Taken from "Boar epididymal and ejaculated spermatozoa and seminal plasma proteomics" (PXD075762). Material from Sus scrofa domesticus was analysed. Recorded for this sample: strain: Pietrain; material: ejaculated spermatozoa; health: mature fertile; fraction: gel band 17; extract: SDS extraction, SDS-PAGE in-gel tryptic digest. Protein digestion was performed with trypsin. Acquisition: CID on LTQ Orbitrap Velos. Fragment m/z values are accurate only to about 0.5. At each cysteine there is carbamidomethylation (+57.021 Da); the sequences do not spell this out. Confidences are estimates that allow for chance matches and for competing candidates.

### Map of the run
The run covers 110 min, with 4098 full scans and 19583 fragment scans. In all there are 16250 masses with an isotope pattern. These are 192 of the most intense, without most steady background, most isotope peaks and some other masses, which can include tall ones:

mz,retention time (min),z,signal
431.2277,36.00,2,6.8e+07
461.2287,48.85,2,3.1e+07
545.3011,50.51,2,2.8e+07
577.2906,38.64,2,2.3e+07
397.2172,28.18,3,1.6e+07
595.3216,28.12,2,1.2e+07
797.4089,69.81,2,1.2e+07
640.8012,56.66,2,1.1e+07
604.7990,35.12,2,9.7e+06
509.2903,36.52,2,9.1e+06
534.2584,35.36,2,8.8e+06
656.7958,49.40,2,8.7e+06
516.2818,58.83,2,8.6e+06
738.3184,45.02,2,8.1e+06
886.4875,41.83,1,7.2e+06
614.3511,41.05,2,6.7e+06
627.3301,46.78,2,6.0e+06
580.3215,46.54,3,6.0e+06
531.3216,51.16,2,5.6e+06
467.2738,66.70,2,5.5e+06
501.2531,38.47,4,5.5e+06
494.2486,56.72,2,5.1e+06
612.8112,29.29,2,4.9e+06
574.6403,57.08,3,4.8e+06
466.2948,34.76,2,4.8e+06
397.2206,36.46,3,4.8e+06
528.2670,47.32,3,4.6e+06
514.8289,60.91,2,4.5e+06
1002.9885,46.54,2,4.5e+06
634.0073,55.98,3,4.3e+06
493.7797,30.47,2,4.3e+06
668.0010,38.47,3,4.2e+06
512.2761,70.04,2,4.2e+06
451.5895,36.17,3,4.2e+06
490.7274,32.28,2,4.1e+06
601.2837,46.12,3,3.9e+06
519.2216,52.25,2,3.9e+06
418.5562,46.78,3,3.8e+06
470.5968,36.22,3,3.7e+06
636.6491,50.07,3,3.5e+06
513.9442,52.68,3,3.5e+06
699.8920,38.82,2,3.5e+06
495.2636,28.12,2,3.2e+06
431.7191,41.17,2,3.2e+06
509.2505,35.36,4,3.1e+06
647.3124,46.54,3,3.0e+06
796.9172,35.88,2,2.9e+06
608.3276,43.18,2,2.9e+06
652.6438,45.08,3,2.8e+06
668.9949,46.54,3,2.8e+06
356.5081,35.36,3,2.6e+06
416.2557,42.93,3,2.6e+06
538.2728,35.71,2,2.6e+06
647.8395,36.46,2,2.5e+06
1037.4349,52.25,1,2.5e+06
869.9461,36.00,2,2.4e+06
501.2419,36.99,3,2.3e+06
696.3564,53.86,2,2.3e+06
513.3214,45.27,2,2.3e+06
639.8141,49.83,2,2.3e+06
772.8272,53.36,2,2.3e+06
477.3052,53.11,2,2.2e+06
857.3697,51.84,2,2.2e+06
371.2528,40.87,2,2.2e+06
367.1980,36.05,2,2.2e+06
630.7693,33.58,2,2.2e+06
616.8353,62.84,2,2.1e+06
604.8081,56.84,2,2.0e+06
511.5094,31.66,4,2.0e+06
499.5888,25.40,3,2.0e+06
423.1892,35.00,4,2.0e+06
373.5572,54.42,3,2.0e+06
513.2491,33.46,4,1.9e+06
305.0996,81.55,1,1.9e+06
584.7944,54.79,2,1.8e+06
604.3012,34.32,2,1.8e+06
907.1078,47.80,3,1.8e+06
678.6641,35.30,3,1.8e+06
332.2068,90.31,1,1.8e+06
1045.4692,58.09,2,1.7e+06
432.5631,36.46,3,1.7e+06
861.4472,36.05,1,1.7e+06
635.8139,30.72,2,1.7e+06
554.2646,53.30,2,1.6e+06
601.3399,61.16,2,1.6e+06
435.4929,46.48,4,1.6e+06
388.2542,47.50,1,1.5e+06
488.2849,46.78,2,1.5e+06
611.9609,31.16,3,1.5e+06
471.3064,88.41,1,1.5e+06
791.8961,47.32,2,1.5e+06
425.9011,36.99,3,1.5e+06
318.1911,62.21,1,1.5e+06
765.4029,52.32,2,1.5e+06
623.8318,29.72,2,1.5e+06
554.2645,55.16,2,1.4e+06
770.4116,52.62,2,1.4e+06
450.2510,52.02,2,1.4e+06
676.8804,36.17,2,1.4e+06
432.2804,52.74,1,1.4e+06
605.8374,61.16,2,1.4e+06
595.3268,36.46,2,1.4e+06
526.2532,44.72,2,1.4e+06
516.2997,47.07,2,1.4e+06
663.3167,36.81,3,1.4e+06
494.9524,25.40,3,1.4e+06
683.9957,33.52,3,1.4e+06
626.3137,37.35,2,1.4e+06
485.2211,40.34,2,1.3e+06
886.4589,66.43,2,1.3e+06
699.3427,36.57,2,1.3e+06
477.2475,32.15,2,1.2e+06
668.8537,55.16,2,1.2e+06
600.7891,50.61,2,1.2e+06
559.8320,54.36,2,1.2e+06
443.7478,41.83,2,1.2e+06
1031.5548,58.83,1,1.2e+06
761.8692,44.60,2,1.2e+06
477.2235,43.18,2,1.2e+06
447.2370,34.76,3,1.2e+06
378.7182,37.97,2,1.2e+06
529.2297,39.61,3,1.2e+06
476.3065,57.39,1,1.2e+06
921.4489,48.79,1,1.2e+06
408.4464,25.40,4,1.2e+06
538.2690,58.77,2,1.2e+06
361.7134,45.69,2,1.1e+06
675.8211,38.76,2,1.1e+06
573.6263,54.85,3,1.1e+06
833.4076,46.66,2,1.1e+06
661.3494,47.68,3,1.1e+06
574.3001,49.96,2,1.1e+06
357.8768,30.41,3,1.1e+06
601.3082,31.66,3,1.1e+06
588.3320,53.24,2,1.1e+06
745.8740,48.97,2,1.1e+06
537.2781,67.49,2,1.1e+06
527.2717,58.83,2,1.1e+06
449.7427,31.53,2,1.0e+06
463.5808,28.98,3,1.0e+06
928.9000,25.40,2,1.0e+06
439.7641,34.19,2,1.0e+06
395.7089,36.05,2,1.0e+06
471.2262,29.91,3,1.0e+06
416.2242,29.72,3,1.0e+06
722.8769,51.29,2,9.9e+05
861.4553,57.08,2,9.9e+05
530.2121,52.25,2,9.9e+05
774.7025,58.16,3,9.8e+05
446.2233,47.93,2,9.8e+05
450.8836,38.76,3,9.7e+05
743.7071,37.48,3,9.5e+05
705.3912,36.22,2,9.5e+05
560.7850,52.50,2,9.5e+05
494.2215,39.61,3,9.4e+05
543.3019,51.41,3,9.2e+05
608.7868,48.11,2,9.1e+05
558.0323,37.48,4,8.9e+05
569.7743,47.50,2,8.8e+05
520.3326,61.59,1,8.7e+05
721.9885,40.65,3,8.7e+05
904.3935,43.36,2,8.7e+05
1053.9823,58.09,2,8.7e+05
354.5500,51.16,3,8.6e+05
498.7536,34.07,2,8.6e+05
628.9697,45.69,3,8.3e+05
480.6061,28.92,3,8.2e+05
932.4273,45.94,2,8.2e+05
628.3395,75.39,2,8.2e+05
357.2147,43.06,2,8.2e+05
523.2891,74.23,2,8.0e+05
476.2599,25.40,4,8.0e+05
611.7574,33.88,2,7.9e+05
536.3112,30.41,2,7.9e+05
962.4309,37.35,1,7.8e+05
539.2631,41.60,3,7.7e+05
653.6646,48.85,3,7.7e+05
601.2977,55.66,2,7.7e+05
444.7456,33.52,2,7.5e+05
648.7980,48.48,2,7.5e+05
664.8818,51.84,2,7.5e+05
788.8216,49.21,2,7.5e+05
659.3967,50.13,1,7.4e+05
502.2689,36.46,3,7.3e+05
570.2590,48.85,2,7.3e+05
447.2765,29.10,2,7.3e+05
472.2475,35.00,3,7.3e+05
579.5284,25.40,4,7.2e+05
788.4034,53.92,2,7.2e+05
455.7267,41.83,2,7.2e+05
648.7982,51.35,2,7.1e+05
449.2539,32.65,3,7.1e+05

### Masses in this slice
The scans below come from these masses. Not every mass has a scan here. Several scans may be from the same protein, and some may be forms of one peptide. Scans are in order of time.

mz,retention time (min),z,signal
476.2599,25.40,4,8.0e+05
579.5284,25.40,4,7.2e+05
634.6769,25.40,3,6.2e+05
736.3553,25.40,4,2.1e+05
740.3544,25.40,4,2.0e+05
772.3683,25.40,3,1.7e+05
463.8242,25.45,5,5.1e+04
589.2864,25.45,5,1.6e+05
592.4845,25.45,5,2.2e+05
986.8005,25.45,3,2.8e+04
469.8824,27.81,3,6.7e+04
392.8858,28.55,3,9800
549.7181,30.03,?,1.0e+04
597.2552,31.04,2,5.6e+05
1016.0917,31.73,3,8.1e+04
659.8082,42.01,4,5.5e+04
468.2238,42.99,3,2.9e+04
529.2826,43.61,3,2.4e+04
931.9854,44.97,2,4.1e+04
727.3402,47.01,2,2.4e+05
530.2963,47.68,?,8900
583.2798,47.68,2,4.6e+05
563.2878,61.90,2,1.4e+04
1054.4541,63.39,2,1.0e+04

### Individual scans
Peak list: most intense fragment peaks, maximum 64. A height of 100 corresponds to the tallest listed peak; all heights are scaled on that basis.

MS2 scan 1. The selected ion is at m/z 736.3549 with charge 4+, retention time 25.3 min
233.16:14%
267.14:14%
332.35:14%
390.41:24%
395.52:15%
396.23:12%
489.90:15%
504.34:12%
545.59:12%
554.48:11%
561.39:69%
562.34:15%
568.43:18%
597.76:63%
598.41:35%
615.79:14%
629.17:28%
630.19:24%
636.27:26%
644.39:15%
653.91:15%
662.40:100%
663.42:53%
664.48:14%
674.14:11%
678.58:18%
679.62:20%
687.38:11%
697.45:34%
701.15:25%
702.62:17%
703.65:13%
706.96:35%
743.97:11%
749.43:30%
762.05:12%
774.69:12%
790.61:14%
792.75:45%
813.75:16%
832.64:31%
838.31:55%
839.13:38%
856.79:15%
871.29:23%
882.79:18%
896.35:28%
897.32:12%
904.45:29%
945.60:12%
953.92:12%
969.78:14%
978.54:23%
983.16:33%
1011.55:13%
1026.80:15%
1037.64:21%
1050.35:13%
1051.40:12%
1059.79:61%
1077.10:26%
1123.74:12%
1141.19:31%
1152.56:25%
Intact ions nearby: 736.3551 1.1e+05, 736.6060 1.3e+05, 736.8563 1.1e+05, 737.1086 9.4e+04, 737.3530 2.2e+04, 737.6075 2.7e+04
Peptide matches: {"TMVVHEKPDDLGRGGNEESTKTGNAGSR": "confident"}
Peak labels: {"662.40": "y7", "561.39": "y6", "597.76": "y18^3+", "1059.79": "y21^2+", "838.31": "y24^3+", "663.42": "y7 M+1", "792.75": "y23^3+", "706.96": "y21^3+", "697.45": "b6", "983.16": "b18^2+", "1141.19": "b21^2+", "896.35": "y18^2+", "1077.10": "b20^2+", "1152.56": "b10", "390.41": "y4", "978.54": "y10", "1037.64": "b9", "568.43": "b5", "562.34": "y6 M+1", "644.39": "y7-H2O", "489.90": "y10^2+", "1026.80": "b19^2+", "332.35": "b3", "790.61": "y8", "233.16": "b2", "504.34": "y5", "1123.74": "y22^2+"}

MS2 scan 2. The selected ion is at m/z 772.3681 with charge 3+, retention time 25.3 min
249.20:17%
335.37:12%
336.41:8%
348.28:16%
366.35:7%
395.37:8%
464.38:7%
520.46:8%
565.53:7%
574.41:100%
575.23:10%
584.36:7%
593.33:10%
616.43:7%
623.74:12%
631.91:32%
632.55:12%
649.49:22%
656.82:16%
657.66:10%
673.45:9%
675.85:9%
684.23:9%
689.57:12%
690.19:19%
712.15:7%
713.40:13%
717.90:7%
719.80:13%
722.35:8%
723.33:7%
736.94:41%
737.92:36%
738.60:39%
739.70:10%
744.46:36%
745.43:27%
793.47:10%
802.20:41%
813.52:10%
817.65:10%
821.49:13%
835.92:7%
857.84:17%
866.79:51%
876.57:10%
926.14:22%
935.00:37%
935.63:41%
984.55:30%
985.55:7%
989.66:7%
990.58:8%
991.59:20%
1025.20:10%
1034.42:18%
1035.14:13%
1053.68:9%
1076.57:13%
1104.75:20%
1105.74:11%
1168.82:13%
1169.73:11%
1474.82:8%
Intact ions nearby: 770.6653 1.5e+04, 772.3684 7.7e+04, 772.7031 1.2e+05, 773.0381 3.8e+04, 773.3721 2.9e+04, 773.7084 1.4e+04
Peptide matches: {"TM(ox)VVHEKPDDLGRGGNEESTK": "confident"}
Peak labels: {"574.41": "y11^2+", "866.79": "y16^2+", "802.20": "y15^2+", "935.00": "y17^2+", "631.91": "y12^2+", "984.55": "y18^2+", "926.14": "y17-H2O^2+", "1034.42": "y19^2+ or b19^2+", "249.20": "b2", "656.82": "y18^3+", "348.28": "b3", "713.40": "b6", "821.49": "y8", "335.37": "y3", "689.57": "y13^2+", "593.33": "y5", "1025.20": "y19-H2O^2+", "813.52": "a7", "1053.68": "b9", "1474.82": "y14", "464.38": "y4", "565.53": "y11-H2O^2+", "584.36": "b5"}

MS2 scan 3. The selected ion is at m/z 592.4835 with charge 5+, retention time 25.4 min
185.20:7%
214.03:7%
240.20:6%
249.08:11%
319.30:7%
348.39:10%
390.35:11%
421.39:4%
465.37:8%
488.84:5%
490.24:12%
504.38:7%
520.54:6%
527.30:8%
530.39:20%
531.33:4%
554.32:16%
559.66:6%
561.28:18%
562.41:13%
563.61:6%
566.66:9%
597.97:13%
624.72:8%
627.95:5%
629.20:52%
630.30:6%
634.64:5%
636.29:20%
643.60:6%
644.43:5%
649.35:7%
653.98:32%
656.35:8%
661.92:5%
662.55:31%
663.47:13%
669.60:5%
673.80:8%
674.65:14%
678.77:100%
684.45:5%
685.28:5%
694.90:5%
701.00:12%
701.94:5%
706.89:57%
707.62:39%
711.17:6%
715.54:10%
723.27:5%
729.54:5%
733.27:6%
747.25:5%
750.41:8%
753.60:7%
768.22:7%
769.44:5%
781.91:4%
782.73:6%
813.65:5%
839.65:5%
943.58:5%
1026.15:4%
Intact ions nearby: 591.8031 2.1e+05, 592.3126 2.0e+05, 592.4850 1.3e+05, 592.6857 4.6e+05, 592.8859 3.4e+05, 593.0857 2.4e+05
Compared with scan 1, this peptide measures about 15.99 Da heavier. Recurring here: that scan's y4, y5, y6, y7, y10^2+, y18^3+ and y21^3+. Shifted by that mass: that scan's b2 to 249.08, b3 to 348.39.
Peptide matches: {"TM(ox)VVHEKPDDLGRGGNEESTKTGNAGSR": "leaning"}
Peak labels: {"706.89": "y21^3+", "662.55": "y7", "636.29": "y19^3+", "561.28": "y6", "554.32": "y11^2+ or y17-H2O^3+", "674.65": "y20^3+", "597.97": "y18^3+", "663.47": "y7 M+1", "701.00": "y21-H2O^3+", "490.24": "y10^2+", "249.08": "b2", "390.35": "y4", "348.39": "b3", "504.38": "y5", "319.30": "y3", "839.65": "y17^2+"}

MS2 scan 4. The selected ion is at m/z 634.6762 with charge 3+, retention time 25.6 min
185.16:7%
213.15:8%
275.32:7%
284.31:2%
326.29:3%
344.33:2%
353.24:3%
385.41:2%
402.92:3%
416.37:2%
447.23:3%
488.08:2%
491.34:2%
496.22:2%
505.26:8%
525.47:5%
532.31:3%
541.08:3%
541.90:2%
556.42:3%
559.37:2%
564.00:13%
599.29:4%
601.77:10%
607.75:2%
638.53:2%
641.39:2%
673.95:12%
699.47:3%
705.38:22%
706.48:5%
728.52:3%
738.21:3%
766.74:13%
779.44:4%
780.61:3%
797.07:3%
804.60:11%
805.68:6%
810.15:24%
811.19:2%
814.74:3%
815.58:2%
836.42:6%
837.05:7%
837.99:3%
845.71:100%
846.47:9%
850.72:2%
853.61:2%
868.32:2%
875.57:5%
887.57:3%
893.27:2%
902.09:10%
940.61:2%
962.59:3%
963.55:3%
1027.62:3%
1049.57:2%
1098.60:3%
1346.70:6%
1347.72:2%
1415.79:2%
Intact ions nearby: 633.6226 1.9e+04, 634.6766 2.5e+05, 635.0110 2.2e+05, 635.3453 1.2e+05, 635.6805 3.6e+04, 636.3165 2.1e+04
Peptide matches: {"VLASGKPAESSAVAETEKK": "confident"}
Peak labels: {"845.71": "y17^2+", "810.15": "y16^2+", "705.38": "y6", "564.00": "y17^3+", "766.74": "y15^2+", "673.95": "y13^2+", "804.60": "y7", "601.77": "y18^3+", "902.09": "y18^2+", "505.26": "y4", "213.15": "b2", "185.16": "a2", "275.32": "y2", "1346.70": "y13", "805.68": "y7 M+1", "875.57": "y8", "525.47": "y10^2+", "599.29": "b13^2+", "1098.60": "b12", "962.59": "y9", "402.92": "y7^2+", "556.42": "b6", "1027.62": "b11", "699.47": "b15^2+", "940.61": "b10", "853.61": "b9", "1347.72": "y13 M+1", "284.31": "b3", "1049.57": "y10"}

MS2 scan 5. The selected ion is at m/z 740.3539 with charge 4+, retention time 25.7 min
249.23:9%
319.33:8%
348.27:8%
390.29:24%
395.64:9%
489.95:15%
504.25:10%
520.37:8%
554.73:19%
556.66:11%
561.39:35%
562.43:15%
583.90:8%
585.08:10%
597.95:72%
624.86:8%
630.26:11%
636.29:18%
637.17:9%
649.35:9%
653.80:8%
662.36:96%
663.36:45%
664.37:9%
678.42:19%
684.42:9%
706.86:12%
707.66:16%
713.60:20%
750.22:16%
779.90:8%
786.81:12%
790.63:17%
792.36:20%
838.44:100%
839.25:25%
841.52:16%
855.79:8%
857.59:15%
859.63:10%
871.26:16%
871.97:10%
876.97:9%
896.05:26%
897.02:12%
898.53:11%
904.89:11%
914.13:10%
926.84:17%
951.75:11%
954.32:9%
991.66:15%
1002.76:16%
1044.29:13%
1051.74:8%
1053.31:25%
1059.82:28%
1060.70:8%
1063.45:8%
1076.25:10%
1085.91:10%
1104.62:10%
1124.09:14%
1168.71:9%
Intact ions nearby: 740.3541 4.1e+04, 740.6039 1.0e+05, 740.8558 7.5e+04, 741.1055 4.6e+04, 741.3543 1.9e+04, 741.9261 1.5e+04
Against scan 1, this peptide measures about 16.00 Da heavier. Recurring here: that scan's y6, y7, y8, y10^2+, y18^2+, y18^3+, y21^2+ and y24^3+. Moved by the same mass: scan 1's b2 to 249.23, b3 to 348.27, b10 to 1168.71.
Peptide matches: {"TM(ox)VVHEKPDDLGRGGNEESTKTGNAGSR": "confident"}
Peak labels: {"838.44": "y24^3+", "662.36": "y7", "597.95": "y18^3+", "663.36": "y7 M+1", "561.39": "y6", "1059.82": "y21^2+", "896.05": "y18^2+", "390.29": "y4", "790.63": "y8", "926.84": "b17^2+", "841.52": "b7", "562.43": "y6 M+1", "489.95": "y10^2+", "585.08": "b10^2+", "504.25": "y5", "1076.25": "b20-H2O^2+", "1168.71": "b10", "249.23": "b2", "348.27": "b3", "319.33": "y3"}

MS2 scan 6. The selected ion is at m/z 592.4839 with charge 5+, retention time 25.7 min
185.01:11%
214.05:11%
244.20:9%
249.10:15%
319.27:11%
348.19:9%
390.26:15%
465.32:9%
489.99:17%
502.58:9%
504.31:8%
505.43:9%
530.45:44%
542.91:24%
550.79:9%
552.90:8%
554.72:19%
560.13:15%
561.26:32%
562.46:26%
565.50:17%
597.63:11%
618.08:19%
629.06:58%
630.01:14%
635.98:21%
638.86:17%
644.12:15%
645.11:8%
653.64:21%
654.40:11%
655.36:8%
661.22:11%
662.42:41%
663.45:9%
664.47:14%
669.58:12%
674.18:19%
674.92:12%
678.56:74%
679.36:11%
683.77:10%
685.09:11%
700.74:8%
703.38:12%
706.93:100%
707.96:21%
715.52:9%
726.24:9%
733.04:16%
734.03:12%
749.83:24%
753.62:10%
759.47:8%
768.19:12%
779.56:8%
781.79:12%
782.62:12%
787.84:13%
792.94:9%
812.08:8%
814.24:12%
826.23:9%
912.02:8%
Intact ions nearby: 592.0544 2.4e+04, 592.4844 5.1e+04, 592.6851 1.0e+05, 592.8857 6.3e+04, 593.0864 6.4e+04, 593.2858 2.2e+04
Peptide matches: no peptide assigned

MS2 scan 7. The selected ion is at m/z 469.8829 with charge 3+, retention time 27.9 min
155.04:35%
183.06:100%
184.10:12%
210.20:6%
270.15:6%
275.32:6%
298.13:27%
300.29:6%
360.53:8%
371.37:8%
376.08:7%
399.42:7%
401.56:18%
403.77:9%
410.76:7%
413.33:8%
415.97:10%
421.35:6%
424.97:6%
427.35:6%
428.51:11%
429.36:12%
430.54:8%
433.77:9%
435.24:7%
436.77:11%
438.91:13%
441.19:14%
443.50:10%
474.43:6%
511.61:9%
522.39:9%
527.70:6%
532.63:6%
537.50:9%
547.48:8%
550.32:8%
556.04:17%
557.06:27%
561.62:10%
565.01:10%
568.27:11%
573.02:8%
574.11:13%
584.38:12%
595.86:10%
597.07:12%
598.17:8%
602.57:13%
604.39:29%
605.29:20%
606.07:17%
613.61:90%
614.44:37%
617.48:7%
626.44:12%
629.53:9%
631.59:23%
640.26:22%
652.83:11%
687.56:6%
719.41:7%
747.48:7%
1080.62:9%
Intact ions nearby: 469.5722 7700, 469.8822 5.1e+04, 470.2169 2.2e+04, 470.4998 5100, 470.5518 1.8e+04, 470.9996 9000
Peptide matches: {"RDDSQSLADESGK": "confident"}
Peak labels: {"631.59": "b12^2+", "401.56": "b7^2+", "626.44": "y12^2+", "403.77": "y8^2+", "511.61": "y10^2+", "550.32": "b10-H2O^2+", "360.53": "y7^2+", "719.41": "y7", "474.43": "b4"}

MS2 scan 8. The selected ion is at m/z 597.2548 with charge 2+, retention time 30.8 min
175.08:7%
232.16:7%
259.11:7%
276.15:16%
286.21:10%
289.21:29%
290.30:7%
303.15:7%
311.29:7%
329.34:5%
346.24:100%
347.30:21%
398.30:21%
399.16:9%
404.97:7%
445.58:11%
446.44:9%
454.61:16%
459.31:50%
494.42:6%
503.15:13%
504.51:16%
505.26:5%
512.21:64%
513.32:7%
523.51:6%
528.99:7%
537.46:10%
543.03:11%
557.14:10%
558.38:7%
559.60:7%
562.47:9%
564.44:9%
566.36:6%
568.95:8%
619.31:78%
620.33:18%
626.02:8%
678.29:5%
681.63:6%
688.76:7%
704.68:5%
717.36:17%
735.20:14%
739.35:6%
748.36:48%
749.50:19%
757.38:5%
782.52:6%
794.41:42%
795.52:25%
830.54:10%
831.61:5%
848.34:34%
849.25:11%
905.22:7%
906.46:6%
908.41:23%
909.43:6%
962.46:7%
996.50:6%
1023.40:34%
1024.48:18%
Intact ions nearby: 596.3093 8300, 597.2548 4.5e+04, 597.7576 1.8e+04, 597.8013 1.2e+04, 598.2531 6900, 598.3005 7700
Peptide matches: {"GIDCECLGGGR": "confident"}
Peak labels: {"346.24": "y4", "619.31": "y6", "512.21": "y9^2+", "459.31": "y5", "748.36": "y7", "848.34": "b7", "1023.40": "y9", "289.21": "y3", "908.41": "y8", "749.50": "y7 M+1", "620.33": "y6 M+1", "1024.48": "y9 M+1", "454.61": "y8^2+", "735.20": "b6", "849.25": "b7 M+1", "286.21": "b3", "557.14": "b5-H2O", "568.95": "y10^2+", "962.46": "b9", "175.08": "y1", "232.16": "y2", "909.43": "y8 M+1"}

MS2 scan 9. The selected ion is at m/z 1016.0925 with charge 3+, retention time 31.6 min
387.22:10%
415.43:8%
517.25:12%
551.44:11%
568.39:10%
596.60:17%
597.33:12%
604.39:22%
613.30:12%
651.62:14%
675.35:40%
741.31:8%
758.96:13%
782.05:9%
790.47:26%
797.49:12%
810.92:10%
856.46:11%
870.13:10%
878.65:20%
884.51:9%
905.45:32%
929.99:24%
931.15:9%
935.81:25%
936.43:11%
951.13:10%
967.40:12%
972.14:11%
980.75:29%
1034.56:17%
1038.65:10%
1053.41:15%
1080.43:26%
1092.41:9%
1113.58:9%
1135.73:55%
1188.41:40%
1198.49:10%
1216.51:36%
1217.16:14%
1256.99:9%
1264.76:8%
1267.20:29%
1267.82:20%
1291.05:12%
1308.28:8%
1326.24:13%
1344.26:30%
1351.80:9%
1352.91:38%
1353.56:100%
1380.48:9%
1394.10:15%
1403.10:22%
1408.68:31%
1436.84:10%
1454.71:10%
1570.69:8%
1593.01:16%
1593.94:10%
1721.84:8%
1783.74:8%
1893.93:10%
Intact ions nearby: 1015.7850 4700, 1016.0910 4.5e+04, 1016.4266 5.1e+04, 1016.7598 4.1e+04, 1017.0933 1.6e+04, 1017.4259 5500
Peptide matches: {"ELVGDTGSQEGDHEPSGSETEDDASSSAPR": "confident"}
Peak labels: {"1135.73": "y11 or y22-H2O^2+", "675.35": "y7", "1188.41": "y23^2+", "1352.91": "b27^2+ or y27^2+", "1216.51": "y24^2+", "905.45": "y9", "1408.68": "y14", "1267.20": "y25^2+", "1080.43": "y21^2+", "790.47": "y8", "935.81": "y28^3+", "929.99": "y18^2+", "604.39": "y6", "1034.56": "y10", "517.25": "y5", "597.33": "b6-H2O", "1454.71": "b14", "568.39": "y11^2+", "1436.84": "b29^2+", "810.92": "b16-H2O^2+", "1264.76": "y12", "1721.84": "y17"}

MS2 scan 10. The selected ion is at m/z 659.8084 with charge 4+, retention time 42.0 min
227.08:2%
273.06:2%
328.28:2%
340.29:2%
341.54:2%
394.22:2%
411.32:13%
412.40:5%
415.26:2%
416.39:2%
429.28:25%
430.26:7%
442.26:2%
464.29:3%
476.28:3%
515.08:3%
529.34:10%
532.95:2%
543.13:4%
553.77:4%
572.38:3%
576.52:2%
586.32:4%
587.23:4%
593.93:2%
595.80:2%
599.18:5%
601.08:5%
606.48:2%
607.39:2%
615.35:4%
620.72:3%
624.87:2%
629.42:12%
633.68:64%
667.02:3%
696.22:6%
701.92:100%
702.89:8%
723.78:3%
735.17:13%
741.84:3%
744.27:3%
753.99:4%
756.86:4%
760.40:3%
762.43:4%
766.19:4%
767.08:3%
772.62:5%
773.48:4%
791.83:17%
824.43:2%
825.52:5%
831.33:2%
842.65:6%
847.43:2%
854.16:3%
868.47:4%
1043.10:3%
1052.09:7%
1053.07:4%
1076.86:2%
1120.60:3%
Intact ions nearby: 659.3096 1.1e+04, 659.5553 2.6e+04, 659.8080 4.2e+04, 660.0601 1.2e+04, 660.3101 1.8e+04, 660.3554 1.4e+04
Peptide matches: unidentified

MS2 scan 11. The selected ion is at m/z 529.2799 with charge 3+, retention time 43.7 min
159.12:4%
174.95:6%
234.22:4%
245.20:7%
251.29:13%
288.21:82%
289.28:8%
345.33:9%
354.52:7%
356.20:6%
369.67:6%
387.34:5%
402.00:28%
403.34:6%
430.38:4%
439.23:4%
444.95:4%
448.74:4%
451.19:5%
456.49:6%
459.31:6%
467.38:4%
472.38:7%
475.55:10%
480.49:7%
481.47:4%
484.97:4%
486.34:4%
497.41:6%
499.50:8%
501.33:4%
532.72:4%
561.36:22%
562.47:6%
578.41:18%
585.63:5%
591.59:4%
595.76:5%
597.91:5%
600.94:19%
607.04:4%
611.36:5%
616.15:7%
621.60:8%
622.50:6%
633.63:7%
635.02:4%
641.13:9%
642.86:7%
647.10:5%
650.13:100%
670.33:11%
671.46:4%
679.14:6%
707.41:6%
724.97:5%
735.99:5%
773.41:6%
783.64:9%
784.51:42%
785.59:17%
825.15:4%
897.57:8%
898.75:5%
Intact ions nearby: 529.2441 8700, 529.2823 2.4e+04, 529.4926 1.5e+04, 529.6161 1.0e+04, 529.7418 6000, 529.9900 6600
Peptide matches: {"HW(diox)LVTDIKGTDIR": "fairly confident"}
Peak labels: {"650.13": "b11^2+", "288.21": "y2", "784.51": "b6", "402.00": "y7^2+", "561.36": "y5", "785.59": "b6 M+1", "345.33": "y6^2+", "641.13": "b11-H2O^2+", "897.57": "b7", "459.31": "y8^2+", "562.47": "y5 M+1", "356.20": "b2", "403.34": "y3", "898.75": "b7 M+1", "724.97": "y12^2+", "486.34": "y4-H2O"}

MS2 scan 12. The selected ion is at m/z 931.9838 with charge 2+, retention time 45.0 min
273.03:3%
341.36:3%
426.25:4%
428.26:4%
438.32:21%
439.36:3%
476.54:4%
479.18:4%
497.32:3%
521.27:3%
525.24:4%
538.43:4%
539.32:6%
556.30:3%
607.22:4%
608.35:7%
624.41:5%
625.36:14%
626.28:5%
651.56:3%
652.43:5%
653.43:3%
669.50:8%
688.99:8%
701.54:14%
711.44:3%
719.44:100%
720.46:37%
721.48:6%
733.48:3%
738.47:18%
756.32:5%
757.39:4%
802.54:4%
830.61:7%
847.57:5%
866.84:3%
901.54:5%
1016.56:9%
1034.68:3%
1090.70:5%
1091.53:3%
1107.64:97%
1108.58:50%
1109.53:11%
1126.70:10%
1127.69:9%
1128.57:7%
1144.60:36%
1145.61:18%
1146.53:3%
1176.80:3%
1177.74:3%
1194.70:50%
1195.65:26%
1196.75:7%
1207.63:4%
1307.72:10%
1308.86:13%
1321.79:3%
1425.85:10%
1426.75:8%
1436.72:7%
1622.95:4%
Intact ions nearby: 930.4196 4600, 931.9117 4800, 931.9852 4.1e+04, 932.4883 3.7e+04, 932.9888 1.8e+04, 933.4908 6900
Peptide matches: {"IQGQELSPYQPPSPPPK": "confident"}
Peak labels: {"719.44": "y7", "1107.64": "y10", "1108.58": "y10 M+1", "1194.70": "y11", "720.46": "y7 M+1", "1144.60": "b10", "1195.65": "y11 M+1", "438.32": "y4", "738.47": "b7-H2O", "1145.61": "b10 M+1", "701.54": "y7-H2O", "1307.72": "y12", "1126.70": "b10-H2O", "1425.85": "b13", "1016.56": "b9", "669.50": "b6", "1426.75": "b13 M+1", "1436.72": "y13", "539.32": "b5-NH3", "756.32": "b7", "847.57": "y8", "1090.70": "y10-NH3", "652.43": "b6-NH3", "538.43": "b5-H2O", "525.24": "y5", "439.36": "y4 M+1", "1091.53": "y10-NH3 M+1", "341.36": "y3", "1321.79": "b12-NH3", "556.30": "b5"}

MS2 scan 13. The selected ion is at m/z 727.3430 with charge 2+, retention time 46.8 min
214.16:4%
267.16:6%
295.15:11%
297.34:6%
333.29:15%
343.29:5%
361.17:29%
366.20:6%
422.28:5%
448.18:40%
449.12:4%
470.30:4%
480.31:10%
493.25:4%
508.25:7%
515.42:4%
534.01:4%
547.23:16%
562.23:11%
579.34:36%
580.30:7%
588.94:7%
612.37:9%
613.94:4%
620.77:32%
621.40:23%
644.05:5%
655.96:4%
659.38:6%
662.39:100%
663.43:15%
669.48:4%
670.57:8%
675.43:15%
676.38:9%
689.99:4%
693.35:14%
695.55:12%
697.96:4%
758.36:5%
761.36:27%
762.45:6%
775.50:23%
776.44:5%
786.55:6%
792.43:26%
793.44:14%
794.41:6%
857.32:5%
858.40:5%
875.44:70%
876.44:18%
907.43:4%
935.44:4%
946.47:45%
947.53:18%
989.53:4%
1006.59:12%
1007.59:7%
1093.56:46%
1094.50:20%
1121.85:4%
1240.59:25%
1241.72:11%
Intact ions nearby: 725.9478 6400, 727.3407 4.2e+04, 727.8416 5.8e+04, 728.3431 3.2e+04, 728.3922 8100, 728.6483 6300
Peptide matches: {"NVM(ox)FANVDVDSAR": "confident"}
Peak labels: {"662.39": "y6", "875.44": "y8", "1093.56": "y10", "946.47": "y9", "448.18": "y4", "579.34": "b5", "620.77": "y11^2+", "361.17": "b3", "761.36": "y7", "792.43": "b7", "1240.59": "y11", "1094.50": "y10 M+1", "947.53": "y9 M+1", "876.44": "y8 M+1", "547.23": "y5", "663.43": "y6 M+1", "675.43": "b6-H2O", "333.29": "y3", "793.44": "b7 M+1", "693.35": "b6", "1006.59": "b9", "1241.72": "y11 M+1", "562.23": "b5-NH3", "480.31": "a4", "670.57": "y12^2+", "580.30": "b5 M+1", "1007.59": "b9 M+1", "508.25": "b4", "762.45": "y7 M+1", "858.40": "y8-NH3", "343.29": "b3-H2O", "214.16": "b2", "907.43": "b8", "989.53": "b9-NH3", "449.12": "y4 M+1"}

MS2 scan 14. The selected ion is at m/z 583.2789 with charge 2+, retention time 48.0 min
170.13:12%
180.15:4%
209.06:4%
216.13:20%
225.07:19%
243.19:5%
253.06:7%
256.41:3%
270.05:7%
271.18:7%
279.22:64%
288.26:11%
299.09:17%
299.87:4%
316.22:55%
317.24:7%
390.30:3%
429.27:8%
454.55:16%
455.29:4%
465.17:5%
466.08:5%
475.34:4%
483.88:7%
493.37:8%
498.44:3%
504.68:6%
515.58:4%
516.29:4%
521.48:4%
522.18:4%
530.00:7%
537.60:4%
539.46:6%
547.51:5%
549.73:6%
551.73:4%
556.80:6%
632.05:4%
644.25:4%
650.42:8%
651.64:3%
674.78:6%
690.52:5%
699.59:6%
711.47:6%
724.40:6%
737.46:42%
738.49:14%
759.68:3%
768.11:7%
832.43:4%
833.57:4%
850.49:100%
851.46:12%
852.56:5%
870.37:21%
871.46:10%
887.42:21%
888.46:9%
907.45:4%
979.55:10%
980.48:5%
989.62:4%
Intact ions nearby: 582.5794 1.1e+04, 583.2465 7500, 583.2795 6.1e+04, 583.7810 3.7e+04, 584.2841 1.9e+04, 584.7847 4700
Peptide matches: {"WELSKDQPY": "confident"}
Peak labels: {"850.49": "y7", "279.22": "y2", "316.22": "b2", "737.46": "y6", "870.37": "b7-NH3", "887.42": "b7", "738.49": "y6 M+1", "851.46": "y7 M+1", "288.26": "a2", "871.46": "b7-NH3 M+1", "979.55": "y8", "888.46": "b7 M+1", "650.42": "y5", "429.27": "b3", "980.48": "y8 M+1", "832.43": "y7-H2O", "516.29": "b4", "390.30": "y3-NH3"}

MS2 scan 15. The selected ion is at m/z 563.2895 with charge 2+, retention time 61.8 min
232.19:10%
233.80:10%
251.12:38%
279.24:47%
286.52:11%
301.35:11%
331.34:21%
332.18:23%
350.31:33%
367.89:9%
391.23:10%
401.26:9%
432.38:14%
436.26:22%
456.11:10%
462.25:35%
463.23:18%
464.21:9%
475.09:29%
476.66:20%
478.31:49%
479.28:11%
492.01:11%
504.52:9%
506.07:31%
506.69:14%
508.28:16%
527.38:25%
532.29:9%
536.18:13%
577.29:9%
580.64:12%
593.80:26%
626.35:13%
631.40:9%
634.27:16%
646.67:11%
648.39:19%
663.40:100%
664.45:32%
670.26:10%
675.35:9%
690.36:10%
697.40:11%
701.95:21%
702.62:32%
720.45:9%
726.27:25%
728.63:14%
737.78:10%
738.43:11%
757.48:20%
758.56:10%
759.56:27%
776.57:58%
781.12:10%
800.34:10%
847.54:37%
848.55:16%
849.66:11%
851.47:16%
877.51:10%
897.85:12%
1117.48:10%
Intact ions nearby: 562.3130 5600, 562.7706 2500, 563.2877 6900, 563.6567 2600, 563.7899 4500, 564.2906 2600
Peptide matches: {"DYALNAFVGR": "confident"}
Peak labels: {"663.40": "y6", "776.57": "y7", "478.31": "y4", "279.24": "b2", "251.12": "a2", "847.54": "y8", "350.31": "b3", "664.45": "y6 M+1", "506.07": "y9^2+", "332.18": "b3-H2O", "331.34": "y3", "648.39": "b6", "848.55": "y8 M+1", "479.28": "y4 M+1", "232.19": "y2", "877.51": "b8-NH3", "577.29": "b5", "631.40": "b6-NH3"}

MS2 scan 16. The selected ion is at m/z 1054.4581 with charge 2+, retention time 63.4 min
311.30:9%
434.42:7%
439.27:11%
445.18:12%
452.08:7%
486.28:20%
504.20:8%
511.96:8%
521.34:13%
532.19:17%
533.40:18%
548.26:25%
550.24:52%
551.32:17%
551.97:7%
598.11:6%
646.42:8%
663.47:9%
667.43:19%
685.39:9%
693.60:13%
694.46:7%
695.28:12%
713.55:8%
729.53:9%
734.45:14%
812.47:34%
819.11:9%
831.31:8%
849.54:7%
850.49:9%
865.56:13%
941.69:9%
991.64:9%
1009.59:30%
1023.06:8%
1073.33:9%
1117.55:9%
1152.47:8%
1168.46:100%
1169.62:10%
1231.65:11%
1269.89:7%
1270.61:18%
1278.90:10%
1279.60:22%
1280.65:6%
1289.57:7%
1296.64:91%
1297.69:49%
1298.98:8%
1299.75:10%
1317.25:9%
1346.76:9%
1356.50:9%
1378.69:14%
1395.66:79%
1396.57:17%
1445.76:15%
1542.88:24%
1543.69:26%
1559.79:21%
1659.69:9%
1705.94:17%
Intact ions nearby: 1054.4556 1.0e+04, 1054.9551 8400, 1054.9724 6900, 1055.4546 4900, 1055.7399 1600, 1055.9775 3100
Peptide matches: {"SN(deam)SLYFVQCCNAITCNR": "leaning", "SNSLYFVQCCN(deam)AITCNR": "doubtful"}
The doubt is over which residue is modified.
Peak labels (top candidate): {"1168.46": "y9", "1296.64": "y10", "1395.66": "y11", "550.24": "y4", "1297.69": "y10 M+1", "812.47": "b7", "1543.69": "y12 M+1", "548.26": "b5-H2O", "1542.88": "y12", "1279.60": "y10-NH3", "1396.57": "y11 M+1", "1705.94": "y13", "551.32": "y4 M+1", "1445.76": "b12", "1378.69": "y11-NH3", "734.45": "y6", "695.28": "b6-H2O", "1169.62": "y9 M+1", "1659.69": "b14", "1356.50": "b11-H2O", "663.47": "y5", "685.39": "a6", "713.55": "b6", "646.42": "y5-NH3", "831.31": "y7-NH3", "1280.65": "y10-NH3 M+1"}

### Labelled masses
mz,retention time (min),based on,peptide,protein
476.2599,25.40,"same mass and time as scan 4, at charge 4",VLASGKPAESSAVAETEKK,NDUFA7
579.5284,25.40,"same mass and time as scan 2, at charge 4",TM(ox)VVHEKPDDLGRGGNEESTK,SOD1
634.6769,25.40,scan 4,VLASGKPAESSAVAETEKK,NDUFA7
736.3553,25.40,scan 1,TMVVHEKPDDLGRGGNEESTKTGNAGSR,SOD1
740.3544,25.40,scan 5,TM(ox)VVHEKPDDLGRGGNEESTKTGNAGSR,SOD1
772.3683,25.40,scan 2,TM(ox)VVHEKPDDLGRGGNEESTK,SOD1
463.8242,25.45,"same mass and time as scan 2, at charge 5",TM(ox)VVHEKPDDLGRGGNEESTK,SOD1
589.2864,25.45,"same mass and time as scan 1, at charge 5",TMVVHEKPDDLGRGGNEESTKTGNAGSR,SOD1
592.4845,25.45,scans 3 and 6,TM(ox)VVHEKPDDLGRGGNEESTKTGNAGSR (uncertain),"SOD1, if the peptide is right"
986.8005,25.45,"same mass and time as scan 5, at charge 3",TM(ox)VVHEKPDDLGRGGNEESTKTGNAGSR,SOD1
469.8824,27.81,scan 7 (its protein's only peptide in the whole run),RDDSQSLADESGK,ARID1B (rests on one peptide)
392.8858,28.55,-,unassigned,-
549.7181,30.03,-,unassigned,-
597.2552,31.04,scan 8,GIDCECLGGGR,PHPT1
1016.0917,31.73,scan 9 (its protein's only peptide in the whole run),ELVGDTGSQEGDHEPSGSETEDDASSSAPR,Small integral membrane protein 13 (A0A4X1SFZ8) (rests on one peptide)
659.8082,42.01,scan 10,unassigned,-
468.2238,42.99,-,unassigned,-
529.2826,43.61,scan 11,HW(diox)LVTDIKGTDIR,PEBP4
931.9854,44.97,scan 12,IQGQELSPYQPPSPPPK,PEBP4
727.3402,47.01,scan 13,NVM(ox)FANVDVDSAR,TXNDC8
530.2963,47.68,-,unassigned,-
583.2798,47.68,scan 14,WELSKDQPY,NDUFA7
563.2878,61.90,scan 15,DYALNAFVGR,IZUMO family member 2 (A0A4X1VXH7)
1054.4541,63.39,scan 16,SN(deam)SLYFVQCCNAITCNR (site uncertain),UPAR/Ly6 domain-containing protein (A0A8D2C2K2)

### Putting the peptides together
- Scans 1, 2 and 5: 2 peptides of Superoxide dismutase [Cu-Zn] (SOD1, P04178). These scans cover residues 116-143 of its 153 residues. Scan 3 may belong here too.
- Scans 4 and 14: 2 peptides of NADH dehydrogenase [ubiquinone] 1 alpha subcomplex subunit 7 (NDUFA7, A0A8W4F7N8). These scans cover residues 75-93 and 104-112 of its 113 residues.
- Scans 11 and 12: 2 peptides of Phosphatidylethanolamine binding protein 4 (PEBP4, A0A4X1VEI0). These scans cover residues 200-212 and 216-232 of its 310 residues.